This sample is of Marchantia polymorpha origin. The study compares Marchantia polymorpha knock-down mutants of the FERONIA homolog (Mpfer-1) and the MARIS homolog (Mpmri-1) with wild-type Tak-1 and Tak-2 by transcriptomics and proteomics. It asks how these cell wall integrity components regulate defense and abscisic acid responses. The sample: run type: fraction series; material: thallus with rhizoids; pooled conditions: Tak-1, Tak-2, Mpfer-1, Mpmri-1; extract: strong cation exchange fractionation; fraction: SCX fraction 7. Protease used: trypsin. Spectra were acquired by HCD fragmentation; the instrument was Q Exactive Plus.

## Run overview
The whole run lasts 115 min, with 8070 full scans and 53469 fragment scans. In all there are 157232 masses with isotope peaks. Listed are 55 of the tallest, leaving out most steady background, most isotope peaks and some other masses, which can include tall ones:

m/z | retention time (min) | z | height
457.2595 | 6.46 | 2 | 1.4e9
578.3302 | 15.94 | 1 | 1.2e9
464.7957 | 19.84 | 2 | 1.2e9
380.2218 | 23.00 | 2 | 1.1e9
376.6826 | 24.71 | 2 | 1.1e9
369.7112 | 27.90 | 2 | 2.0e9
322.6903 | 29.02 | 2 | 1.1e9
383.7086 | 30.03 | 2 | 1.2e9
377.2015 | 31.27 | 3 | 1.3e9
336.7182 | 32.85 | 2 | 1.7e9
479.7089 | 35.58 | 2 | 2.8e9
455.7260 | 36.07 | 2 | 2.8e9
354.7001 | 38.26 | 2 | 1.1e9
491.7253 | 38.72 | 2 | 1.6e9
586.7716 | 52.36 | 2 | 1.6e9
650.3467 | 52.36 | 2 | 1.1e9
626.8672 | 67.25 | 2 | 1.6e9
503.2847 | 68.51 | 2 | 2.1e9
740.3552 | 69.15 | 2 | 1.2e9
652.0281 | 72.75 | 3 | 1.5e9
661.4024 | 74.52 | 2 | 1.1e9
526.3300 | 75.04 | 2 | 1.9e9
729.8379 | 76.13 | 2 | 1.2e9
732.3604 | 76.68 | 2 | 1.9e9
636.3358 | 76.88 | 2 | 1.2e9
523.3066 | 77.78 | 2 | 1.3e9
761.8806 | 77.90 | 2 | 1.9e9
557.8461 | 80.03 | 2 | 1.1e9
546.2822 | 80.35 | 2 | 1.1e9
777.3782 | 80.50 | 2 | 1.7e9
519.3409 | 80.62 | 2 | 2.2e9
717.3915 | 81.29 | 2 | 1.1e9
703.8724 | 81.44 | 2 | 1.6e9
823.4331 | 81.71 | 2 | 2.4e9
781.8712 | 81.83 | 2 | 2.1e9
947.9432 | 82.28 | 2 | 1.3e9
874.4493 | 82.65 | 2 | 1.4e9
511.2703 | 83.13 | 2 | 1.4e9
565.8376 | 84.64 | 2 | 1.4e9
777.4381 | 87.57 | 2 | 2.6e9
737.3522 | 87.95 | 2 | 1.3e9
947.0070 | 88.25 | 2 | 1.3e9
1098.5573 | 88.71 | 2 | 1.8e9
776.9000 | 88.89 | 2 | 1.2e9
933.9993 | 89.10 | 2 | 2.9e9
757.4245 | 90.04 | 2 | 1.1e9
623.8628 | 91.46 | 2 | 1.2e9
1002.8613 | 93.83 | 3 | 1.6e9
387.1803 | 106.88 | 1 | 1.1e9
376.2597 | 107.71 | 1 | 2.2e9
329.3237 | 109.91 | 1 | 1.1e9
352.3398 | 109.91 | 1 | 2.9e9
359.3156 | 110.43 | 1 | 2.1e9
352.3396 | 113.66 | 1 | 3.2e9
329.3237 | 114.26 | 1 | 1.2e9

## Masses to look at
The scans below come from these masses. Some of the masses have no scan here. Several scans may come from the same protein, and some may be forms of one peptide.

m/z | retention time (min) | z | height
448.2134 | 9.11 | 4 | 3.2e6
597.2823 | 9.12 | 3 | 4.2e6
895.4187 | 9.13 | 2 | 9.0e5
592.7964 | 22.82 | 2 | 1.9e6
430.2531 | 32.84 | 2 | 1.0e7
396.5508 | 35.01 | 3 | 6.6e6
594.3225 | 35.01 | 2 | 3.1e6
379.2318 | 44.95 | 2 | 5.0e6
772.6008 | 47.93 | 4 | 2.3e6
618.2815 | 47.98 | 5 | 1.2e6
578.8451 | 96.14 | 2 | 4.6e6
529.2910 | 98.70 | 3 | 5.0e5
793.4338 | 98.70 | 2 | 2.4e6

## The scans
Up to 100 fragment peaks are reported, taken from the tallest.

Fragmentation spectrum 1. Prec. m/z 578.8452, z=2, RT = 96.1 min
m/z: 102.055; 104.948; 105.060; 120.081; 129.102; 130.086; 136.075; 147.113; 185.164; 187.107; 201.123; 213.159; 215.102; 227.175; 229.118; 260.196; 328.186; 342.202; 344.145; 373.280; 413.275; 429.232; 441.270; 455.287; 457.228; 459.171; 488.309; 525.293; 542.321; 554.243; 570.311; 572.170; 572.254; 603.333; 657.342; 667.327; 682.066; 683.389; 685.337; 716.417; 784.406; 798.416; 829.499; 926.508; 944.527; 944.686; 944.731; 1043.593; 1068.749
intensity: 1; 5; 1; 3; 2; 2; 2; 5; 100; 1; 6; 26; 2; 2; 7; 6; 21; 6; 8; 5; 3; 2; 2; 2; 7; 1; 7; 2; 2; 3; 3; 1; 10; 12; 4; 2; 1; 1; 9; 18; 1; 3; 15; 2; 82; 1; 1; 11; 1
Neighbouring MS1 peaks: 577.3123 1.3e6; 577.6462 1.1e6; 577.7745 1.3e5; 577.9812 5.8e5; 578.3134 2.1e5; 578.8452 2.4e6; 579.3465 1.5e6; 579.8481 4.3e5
Match: LVDLLDDLLK (confident, 99%)
Source protein: Tudor domain-containing protein (Mp_3g13850, A0AAF6B0I8)
Interpreted peaks:
a2: 185.164
y8: 944.527
b2: 213.159
b3: 328.186
y6: 716.417
y7: 829.499
y5: 603.333
y9: 1043.593
internal LDD: 344.145
y4: 488.309
internal DLLD: 457.228
internal DL: 229.118
internal DL-CO: 201.123
internal DLL: 342.202
y2: 260.196
y1: 147.113
y3: 373.280
a4: 413.275
y1-NH3: 130.086
b4: 441.270
internal LL: 227.175
y1-H2O: 129.102
internal VD: 215.102
internal VD-CO: 187.107
b7: 784.406

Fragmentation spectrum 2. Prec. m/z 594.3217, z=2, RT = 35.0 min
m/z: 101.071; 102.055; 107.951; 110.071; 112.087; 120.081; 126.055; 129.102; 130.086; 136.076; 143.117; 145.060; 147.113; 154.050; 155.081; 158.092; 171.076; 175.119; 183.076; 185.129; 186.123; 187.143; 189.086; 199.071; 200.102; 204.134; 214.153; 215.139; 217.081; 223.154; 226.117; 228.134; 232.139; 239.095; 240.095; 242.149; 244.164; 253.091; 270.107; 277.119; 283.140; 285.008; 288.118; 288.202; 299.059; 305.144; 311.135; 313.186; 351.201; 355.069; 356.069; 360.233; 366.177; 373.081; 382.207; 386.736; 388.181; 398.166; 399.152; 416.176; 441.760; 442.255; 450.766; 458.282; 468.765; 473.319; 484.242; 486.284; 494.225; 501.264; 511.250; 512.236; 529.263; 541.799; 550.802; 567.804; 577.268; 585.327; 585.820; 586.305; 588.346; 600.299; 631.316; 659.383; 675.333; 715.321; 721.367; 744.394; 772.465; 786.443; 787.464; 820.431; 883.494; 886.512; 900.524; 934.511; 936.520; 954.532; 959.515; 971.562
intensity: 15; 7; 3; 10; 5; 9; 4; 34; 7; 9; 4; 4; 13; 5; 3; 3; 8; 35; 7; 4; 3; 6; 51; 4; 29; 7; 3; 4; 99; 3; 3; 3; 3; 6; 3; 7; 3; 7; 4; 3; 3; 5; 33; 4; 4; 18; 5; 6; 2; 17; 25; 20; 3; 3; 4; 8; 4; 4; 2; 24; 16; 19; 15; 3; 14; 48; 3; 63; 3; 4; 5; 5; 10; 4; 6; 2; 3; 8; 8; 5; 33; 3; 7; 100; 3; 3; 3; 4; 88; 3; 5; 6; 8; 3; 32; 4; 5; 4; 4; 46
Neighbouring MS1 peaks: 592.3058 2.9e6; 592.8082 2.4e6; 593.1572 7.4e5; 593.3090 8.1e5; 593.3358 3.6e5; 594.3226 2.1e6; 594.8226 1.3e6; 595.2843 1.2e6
Match: SEAQLADIGKR (confident, 99%)
Source protein: Tudor domain-containing protein (Mp_3g13850, A0AAF6B0I8)
Interpreted peaks:
y6: 659.383
b2: 217.081
y7: 772.465
y9²⁺: 486.284
a2: 189.086
y4: 473.319
y9: 971.562
y1: 175.119
b3: 288.118
y5: 588.346
y8: 900.524
internal AQ: 200.102
b4: 416.176
y3: 360.233
y8-NH3²⁺: 442.255
y8-H2O²⁺: 441.760
y8²⁺: 450.766
Q immonium: 101.071
b5: 529.263
y7²⁺: 386.736
y8-NH3: 883.494
internal QL: 242.149
E immonium: 102.055
y10²⁺: 550.802
internal AQL: 313.186
R-NH3 immonium: 112.087
b5-H2O: 511.250
b5-NH3: 512.236
y10-H2O²⁺: 541.799
y9-NH3: 954.532
b2-H2O: 199.071
a4: 388.181
b4-H2O: 398.166
a5: 501.264
internal LA: 185.129
b3-H2O: 270.107
internal QL-CO: 214.153
b6: 600.299
internal GK: 186.123
y1-NH3: 158.092
b7: 715.321
b4-NH3: 399.152

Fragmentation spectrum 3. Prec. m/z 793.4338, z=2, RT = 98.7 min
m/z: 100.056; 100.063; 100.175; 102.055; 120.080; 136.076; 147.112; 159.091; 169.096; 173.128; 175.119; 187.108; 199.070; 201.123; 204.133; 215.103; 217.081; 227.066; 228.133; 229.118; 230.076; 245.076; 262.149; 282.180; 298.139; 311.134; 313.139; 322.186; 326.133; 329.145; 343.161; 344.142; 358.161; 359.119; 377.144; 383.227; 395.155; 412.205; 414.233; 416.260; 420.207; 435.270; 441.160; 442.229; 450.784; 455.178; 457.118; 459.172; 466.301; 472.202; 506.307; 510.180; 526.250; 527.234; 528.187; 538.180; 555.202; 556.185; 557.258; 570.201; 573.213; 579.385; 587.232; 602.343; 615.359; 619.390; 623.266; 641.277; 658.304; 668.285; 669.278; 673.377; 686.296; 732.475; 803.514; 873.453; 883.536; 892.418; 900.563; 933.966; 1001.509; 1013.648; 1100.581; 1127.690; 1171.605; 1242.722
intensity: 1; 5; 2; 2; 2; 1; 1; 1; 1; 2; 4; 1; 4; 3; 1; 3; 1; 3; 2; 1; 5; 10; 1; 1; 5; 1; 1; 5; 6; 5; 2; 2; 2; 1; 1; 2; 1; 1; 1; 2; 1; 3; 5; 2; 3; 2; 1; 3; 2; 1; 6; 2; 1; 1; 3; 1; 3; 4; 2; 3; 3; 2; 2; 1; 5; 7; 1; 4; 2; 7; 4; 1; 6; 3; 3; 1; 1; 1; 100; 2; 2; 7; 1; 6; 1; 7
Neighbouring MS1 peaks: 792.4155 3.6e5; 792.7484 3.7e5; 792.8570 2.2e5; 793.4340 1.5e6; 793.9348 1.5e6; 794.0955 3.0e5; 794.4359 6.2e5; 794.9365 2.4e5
Match: EDVDNLPAILAIFR (confident, 99%)
Source protein: Tudor domain-containing protein (Mp_3g13850, A0AAF6B0I8)
Interpreted peaks:
y8: 900.563
b2: 245.076
y11: 1242.722
y5: 619.390
b6-H2O: 668.285
y9: 1013.648
b6: 686.296
b3-H2O: 326.133
y4: 506.307
y10: 1127.690
internal DN: 230.076
b4-H2O: 441.160
y2: 322.186
internal VDN: 329.145
y1: 175.119
b5-NH3: 556.185
y7: 803.514
b5: 573.213
b2-H2O: 227.066
y3: 435.270
b4: 459.172
internal DV: 215.103
y8²⁺: 450.784
b5-H2O: 555.202
y6: 732.475
internal DNL: 343.161
b3: 344.142
a1: 102.055
internal PAILA: 466.301
internal NL: 228.133
a6: 658.304
F immonium: 120.080
internal PAILAI: 579.385
internal VDNL: 442.229
internal LPA: 282.180
y8-NH3: 883.536
internal PA: 169.096
internal DV-CO: 187.108
a2: 217.081
Likely also present: TVISIPNGPSELAVQEAAWGLAR (3+, m/z 793.76): b2 201.123, y4 416.260, y5 602.343, y6 673.377, y8 873.453, y9 1001.509, y10 1100.581

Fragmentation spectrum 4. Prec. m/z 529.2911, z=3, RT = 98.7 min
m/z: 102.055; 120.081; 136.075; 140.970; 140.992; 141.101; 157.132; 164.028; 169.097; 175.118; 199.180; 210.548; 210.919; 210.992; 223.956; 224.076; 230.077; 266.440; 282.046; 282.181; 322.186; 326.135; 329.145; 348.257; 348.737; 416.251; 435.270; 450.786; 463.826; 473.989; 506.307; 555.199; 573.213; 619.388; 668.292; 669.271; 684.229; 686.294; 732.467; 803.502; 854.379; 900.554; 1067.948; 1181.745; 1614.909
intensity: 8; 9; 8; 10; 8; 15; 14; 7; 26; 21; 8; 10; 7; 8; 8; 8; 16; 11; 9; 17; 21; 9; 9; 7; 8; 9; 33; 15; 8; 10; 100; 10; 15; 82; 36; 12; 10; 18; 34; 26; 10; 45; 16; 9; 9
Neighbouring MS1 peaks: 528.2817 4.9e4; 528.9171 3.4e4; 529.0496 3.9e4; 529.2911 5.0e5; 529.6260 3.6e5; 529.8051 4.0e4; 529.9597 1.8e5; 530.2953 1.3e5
Same neutral mass as scan 3, in a different charge state and at about the same time. The peaks in common include scan 3's y2, y3, y4, y5, y6, y7, y8 and y8²⁺.
Match: EDVDNLPAILAIFR (confident, 99%)
Source protein: Tudor domain-containing protein (Mp_3g13850, A0AAF6B0I8)
Interpreted peaks:
y4: 506.307
y5: 619.388
y8: 900.554
b6-H2O: 668.292
y6: 732.467
y3: 435.270
internal PA: 169.097
y7: 803.502
y1: 175.118
y2: 322.186
b6: 686.294
internal LPA: 282.181
internal DN: 230.077
internal PA-CO: 141.101
b5: 573.213
y8²⁺: 450.786
b6-NH3: 669.271
b5-H2O: 555.199
b8: 854.379
internal VDN: 329.145
F immonium: 120.081
b3-H2O: 326.135
a1: 102.055

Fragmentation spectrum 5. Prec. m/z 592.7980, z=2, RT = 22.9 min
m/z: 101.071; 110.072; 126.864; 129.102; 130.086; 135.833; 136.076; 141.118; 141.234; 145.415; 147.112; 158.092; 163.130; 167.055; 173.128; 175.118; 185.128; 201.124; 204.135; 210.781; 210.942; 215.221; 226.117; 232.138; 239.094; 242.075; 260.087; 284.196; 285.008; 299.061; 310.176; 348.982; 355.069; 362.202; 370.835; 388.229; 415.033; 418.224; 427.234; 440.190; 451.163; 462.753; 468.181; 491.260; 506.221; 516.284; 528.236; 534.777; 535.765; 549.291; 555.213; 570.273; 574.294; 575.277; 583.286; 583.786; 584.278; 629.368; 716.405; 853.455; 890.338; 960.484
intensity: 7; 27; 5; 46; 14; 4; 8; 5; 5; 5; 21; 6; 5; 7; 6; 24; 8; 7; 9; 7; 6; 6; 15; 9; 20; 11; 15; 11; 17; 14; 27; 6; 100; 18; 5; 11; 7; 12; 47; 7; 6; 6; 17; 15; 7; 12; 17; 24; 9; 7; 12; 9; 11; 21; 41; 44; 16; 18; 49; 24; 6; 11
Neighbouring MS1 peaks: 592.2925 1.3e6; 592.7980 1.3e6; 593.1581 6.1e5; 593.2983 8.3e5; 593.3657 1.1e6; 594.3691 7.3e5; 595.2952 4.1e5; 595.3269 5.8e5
Match: DSGAHSLQGVGR at M+1 (confident, 99%)
Source protein: Tudor domain-containing protein (Mp_3g13850, A0AAF6B0I8)
Interpreted peaks:
y7: 716.405
y8²⁺: 427.234
precursor-NH3²⁺: 583.786
precursor-H2O²⁺: 583.286
H immonium: 110.072
y8: 853.455
y1: 175.118
y11²⁺: 534.777
y6: 629.368
b5: 468.181
y10²⁺: 491.260
b3: 260.087
y5: 516.284
b6: 555.213
y8-H2O²⁺: 418.224
b3-H2O: 242.075
y4: 388.229
y2: 232.138
a5: 440.190
internal SL: 201.124
Q immonium: 101.071
internal SL-CO: 173.128
y9²⁺: 462.753
y1-NH3: 158.092

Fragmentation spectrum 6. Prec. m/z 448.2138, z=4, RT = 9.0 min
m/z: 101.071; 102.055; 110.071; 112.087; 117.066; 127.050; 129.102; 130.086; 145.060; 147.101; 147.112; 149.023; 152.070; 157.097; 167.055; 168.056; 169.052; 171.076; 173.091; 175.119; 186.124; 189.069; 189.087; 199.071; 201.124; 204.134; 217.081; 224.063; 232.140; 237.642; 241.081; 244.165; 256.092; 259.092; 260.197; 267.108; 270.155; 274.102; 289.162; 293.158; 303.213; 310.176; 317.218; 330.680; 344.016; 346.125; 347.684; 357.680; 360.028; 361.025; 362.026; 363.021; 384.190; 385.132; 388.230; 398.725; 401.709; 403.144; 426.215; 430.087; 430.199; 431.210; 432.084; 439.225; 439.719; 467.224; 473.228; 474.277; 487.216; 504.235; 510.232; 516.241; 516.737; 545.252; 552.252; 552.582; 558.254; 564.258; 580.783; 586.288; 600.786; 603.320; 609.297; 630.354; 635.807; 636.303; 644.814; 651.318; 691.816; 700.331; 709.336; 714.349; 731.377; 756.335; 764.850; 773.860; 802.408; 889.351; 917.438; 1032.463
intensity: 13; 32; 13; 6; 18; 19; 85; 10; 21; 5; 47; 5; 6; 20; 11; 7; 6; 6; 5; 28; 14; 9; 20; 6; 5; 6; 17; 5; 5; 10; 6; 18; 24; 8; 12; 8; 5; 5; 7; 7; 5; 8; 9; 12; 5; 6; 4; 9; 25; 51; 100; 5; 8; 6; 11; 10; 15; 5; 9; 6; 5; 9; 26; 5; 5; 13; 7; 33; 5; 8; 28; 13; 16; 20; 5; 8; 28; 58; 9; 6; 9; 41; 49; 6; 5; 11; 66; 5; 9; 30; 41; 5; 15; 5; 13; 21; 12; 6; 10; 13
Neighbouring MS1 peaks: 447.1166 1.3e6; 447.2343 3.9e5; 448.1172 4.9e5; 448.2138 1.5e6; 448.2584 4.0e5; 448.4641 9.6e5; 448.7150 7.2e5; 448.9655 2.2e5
Match: VGSEEAGKDDAQEGNKR (confident, 99%)
Source protein: Tudor domain-containing protein (Mp_3g13850, A0AAF6B0I8)
Interpreted peaks:
a2: 129.102
y12²⁺: 644.814
y16³⁺: 564.258
y11²⁺: 609.297
y5: 603.320
y13²⁺: 709.336
y4: 474.277
E immonium: 102.055
y13-H2O²⁺: 700.331
y1: 175.119
internal GSE-H2O: 256.092
y14²⁺: 773.860
internal GS: 145.060
y15³⁺: 545.252
b2: 157.097
internal SE-CO: 189.087
internal GS-H2O: 127.050
internal GS-CO: 117.066
internal SE: 217.081
y9²⁺: 516.737
y7²⁺: 401.709
y6: 731.377
internal GK: 186.124
y14³⁺: 516.241
y14-H2O²⁺: 764.850
Q immonium: 101.071
y9: 1032.463
y7: 802.408
y12-NH3²⁺: 636.303
y4²⁺: 237.642
y8: 917.438
y6-NH3²⁺: 357.680
y10²⁺: 580.783
y11-NH3²⁺: 600.786
internal EE: 259.092
y13³⁺: 473.228
y5-H2O²⁺: 293.158
y5-NH3: 586.288
internal EE-H2O: 241.081
internal SEE: 346.125
internal SE-H2O: 199.071
R-NH3 immonium: 112.087
y12-H2O²⁺: 635.807
y6-NH3: 714.349
internal GSEE: 403.144
internal GSE: 274.102
y2: 303.213

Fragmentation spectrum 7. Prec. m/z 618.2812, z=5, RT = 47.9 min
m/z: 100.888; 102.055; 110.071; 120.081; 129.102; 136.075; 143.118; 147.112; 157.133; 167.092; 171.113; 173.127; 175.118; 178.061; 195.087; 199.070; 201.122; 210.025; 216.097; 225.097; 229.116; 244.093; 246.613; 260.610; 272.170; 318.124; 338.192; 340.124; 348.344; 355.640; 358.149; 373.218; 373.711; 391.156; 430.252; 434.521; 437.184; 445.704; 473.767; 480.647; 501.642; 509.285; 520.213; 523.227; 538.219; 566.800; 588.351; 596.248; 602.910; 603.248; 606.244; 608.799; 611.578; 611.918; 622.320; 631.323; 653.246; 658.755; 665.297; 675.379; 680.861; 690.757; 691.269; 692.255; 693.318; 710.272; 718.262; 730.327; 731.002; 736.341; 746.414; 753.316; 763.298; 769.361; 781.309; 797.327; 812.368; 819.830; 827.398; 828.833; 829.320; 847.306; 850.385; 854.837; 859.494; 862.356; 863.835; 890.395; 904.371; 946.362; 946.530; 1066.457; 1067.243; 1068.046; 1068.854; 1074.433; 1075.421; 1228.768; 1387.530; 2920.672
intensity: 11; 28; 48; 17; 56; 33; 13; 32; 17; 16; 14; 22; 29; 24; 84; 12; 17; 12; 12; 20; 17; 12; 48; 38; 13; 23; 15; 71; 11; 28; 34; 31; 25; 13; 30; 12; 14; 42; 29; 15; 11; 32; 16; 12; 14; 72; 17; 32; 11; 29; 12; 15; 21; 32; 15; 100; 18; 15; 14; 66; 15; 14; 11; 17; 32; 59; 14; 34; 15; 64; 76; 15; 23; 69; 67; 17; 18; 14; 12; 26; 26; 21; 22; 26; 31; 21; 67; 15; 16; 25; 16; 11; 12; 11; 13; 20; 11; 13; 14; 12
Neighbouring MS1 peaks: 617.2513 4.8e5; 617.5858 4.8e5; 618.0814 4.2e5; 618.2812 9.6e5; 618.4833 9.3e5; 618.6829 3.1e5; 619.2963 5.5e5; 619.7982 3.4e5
Match: HSDPTDGAVESREDDDVEDASLASSKPTR at M+1 (confident, 99%)
Source protein: Tudor domain-containing protein (Mp_3g13850, A0AAF6B0I8)
Interpreted peaks:
y12²⁺: 631.323
y7: 746.414
y11²⁺: 566.800
b3: 340.124
y21³⁺: 769.361
b8: 781.309
b16²⁺: 863.835
y6: 675.379
y20³⁺: 736.341
b7: 710.272
H immonium: 110.071
b5-H2O²⁺: 260.610
y19³⁺: 693.318
y10²⁺: 509.285
y8: 859.494
y3: 373.218
y8²⁺: 430.252
y9²⁺: 473.767
y1: 175.118
E immonium: 102.055
b7²⁺: 355.640
b16-H2O²⁺: 854.837
y7²⁺: 373.711
b8-H2O: 763.298
b6-H2O²⁺: 318.124
y24³⁺: 850.385
internal SL-CO: 173.127
b9-H2O: 862.356
b2: 225.097
b6: 653.246
y5: 588.351
b15-H2O²⁺: 797.327
internal SL: 201.122
internal VE: 229.116
b7-H2O: 692.255
b5-H2O: 520.213
y9: 946.530
b17-H2O²⁺: 904.371
y12-H2O²⁺: 622.320
y13²⁺: 680.861
y6²⁺: 338.192
a8: 753.316
b5: 538.219
internal AV: 171.113
internal AV-CO: 143.118
b8²⁺: 391.156
internal DGA: 244.093

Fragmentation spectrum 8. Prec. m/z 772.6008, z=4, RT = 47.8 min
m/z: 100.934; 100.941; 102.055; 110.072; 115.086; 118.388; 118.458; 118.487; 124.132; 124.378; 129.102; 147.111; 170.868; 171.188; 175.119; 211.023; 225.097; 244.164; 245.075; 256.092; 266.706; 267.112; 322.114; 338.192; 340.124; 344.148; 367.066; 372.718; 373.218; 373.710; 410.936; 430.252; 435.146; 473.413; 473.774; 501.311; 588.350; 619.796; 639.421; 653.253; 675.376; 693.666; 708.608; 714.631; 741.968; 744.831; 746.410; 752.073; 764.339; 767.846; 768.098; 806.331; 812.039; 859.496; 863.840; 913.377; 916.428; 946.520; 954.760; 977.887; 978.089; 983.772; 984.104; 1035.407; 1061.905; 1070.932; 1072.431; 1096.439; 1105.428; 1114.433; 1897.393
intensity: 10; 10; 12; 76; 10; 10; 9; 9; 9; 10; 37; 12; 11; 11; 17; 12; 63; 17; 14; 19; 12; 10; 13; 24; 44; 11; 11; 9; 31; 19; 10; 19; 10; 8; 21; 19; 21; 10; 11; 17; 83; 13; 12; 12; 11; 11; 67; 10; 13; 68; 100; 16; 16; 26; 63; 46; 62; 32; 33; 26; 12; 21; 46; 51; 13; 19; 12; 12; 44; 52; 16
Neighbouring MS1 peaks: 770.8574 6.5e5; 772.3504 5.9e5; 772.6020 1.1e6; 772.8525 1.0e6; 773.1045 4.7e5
Match: HSDPTDGAVESREDDDVEDASLASSKPTR at M+1 (confident, 99%)
Source protein: Tudor domain-containing protein (Mp_3g13850, A0AAF6B0I8)
Interpreted peaks:
precursor-NH3⁴⁺: 768.098
y6: 675.376
H immonium: 110.072
precursor-H2O⁴⁺: 767.846
y7: 746.410
b2: 225.097
b16²⁺: 863.840
y26³⁺: 916.428
b21²⁺: 1114.433
b19²⁺: 1035.407
y28³⁺ M+1: 984.104
b17²⁺: 913.377
b3: 340.124
b21-H2O²⁺: 1105.428
y27³⁺: 954.760
y9: 946.520
y3: 373.218
b18²⁺: 977.887
y8: 859.496
y6²⁺: 338.192
y28³⁺: 983.772
y5: 588.350
y9²⁺: 473.774
y7²⁺: 373.710
y4: 501.311
y8²⁺: 430.252
b20²⁺: 1070.932
b6: 653.253
y1: 175.119
b15²⁺: 806.331
y23³⁺: 812.039
internal ED: 245.075
b3-H2O: 322.114
b20-H2O²⁺: 1061.905
b11: 1096.439
E immonium: 102.055

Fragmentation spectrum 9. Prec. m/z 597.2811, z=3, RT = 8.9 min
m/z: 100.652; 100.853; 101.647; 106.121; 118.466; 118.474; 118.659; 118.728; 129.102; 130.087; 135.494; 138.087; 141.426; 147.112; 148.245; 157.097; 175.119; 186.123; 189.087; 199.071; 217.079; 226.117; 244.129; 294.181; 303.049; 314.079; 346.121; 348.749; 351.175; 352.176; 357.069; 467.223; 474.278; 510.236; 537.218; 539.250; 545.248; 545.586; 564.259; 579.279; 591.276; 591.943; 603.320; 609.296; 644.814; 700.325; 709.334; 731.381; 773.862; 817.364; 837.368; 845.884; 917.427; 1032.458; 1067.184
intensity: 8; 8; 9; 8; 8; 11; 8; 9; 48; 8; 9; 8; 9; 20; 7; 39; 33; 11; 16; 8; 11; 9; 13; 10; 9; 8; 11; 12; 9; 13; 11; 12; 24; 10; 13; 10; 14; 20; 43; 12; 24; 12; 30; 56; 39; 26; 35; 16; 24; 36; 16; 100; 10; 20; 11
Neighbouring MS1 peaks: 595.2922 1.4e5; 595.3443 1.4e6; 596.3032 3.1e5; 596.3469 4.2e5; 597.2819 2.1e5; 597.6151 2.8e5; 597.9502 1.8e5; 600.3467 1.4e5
The same neutral mass as scan 6, in a different charge state and at about the same time. Recurring here: scan 6's y5, y6, y11²⁺, y12²⁺, y13²⁺, y14²⁺, y15³⁺ and y16³⁺.
Match: VGSEEAGKDDAQEGNKR (confident, 99%)
Source protein: Tudor domain-containing protein (Mp_3g13850, A0AAF6B0I8)
Interpreted peaks:
y16²⁺: 845.884
y11²⁺: 609.296
a2: 129.102
y16³⁺: 564.259
y12²⁺: 644.814
b2: 157.097
y13²⁺: 709.334
y1: 175.119
y5: 603.320
y13-H2O²⁺: 700.325
precursor-H2O³⁺: 591.276
y4: 474.278
y14²⁺: 773.862
y15³⁺ M+1: 545.586
y16-NH3²⁺: 837.368
y6: 731.381
y15³⁺: 545.248
b3: 244.129
internal SEE: 346.121
internal GK: 186.123
b3-H2O: 226.117

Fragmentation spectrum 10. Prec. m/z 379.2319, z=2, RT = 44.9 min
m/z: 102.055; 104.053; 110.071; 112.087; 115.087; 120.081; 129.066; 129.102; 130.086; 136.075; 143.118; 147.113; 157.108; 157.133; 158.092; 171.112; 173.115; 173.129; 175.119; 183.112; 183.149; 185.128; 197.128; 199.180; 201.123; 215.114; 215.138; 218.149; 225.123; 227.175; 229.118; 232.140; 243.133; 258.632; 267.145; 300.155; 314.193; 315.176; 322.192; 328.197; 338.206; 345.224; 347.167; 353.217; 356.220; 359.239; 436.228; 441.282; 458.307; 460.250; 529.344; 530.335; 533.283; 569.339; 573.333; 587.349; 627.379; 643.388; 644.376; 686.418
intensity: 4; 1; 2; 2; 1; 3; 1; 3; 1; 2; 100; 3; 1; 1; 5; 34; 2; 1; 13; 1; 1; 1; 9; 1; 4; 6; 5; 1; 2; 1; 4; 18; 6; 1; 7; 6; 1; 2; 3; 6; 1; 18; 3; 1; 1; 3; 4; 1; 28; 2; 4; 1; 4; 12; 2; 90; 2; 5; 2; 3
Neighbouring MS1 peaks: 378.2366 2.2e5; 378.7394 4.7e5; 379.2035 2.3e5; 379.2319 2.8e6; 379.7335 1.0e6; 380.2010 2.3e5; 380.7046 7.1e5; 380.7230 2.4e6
Match: AVELLGR (confident, 99%)
Source protein: Tudor domain-containing protein (Mp_3g13850, A0AAF6B0I8)
Interpreted peaks:
a2: 143.118
y5: 587.349
b2: 171.112
y4: 458.307
y2: 232.140
y3: 345.224
y1: 175.119
y5-H2O: 569.339
internal EL: 243.133
y3-NH3: 328.197
b3: 300.155
y2-NH3: 215.114
internal EL-CO: 215.138
y1-NH3: 158.092
internal VE-CO: 201.123
E immonium: 102.055
internal VE: 229.118
y6: 686.418
internal EL-H2O: 225.123
R-NH3 immonium: 112.087
internal ELL-H2O: 338.206
internal LL-CO: 199.180
y1-H2O: 157.108
internal LL: 227.175
internal ELL: 356.220
y4-NH3: 441.282

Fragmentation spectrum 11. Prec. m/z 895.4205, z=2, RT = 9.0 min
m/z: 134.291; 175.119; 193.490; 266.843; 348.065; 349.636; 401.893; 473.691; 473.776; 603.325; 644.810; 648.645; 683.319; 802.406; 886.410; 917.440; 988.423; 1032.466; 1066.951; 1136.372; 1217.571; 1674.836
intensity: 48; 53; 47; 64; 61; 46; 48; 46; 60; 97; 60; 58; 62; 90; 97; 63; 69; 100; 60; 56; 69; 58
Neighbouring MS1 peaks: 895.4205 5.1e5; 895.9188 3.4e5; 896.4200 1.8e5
Same neutral mass as scan 6, at another charge and at about the same time. The peaks in common include scan 6's y1, y5, y7, y8, y9 and y12²⁺.
Match: VGSEEAGKDDAQEGNKR (probable, 90%)
Source protein: Tudor domain-containing protein (Mp_3g13850, A0AAF6B0I8)
Interpreted peaks:
y9: 1032.466
precursor-H2O²⁺: 886.410
y5: 603.325
y7: 802.406
y11: 1217.571
b10: 988.423
y8: 917.440
y12²⁺: 644.810
y1: 175.119

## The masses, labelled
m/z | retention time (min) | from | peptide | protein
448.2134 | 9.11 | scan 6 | VGSEEAGKDDAQEGNKR | Tudor domain-containing protein (A0AAF6B0I8)
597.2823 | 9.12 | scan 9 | VGSEEAGKDDAQEGNKR | Tudor domain-containing protein (A0AAF6B0I8)
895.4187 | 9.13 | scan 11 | VGSEEAGKDDAQEGNKR | Tudor domain-containing protein (A0AAF6B0I8)
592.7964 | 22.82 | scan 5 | DSGAHSLQGVGR at M+1 | Tudor domain-containing protein (A0AAF6B0I8)
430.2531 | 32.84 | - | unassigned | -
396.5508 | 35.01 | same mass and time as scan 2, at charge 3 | SEAQLADIGKR | Tudor domain-containing protein (A0AAF6B0I8)
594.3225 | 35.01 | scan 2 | SEAQLADIGKR | Tudor domain-containing protein (A0AAF6B0I8)
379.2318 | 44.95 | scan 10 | AVELLGR | Tudor domain-containing protein (A0AAF6B0I8)
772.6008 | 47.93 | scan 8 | HSDPTDGAVESREDDDVEDASLASSKPTR at M+1 | Tudor domain-containing protein (A0AAF6B0I8)
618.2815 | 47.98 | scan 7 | HSDPTDGAVESREDDDVEDASLASSKPTR at M+1 | Tudor domain-containing protein (A0AAF6B0I8)
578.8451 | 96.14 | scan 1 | LVDLLDDLLK | Tudor domain-containing protein (A0AAF6B0I8)
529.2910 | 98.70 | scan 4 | EDVDNLPAILAIFR | Tudor domain-containing protein (A0AAF6B0I8)
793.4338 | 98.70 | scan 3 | EDVDNLPAILAIFR | Tudor domain-containing protein (A0AAF6B0I8)

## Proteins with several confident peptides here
- Scans 1, 2, 3, 4, 5, 6, 7, 8, 9, 10 and 11: 7 peptides of Tudor domain-containing protein (Mp_3g13850, A0AAF6B0I8). These scans cover residues 5-15, 285-291, 733-742, 1027-1040, 1175-1203, 1309-1325 and 1479-1490 of its 1900 residues.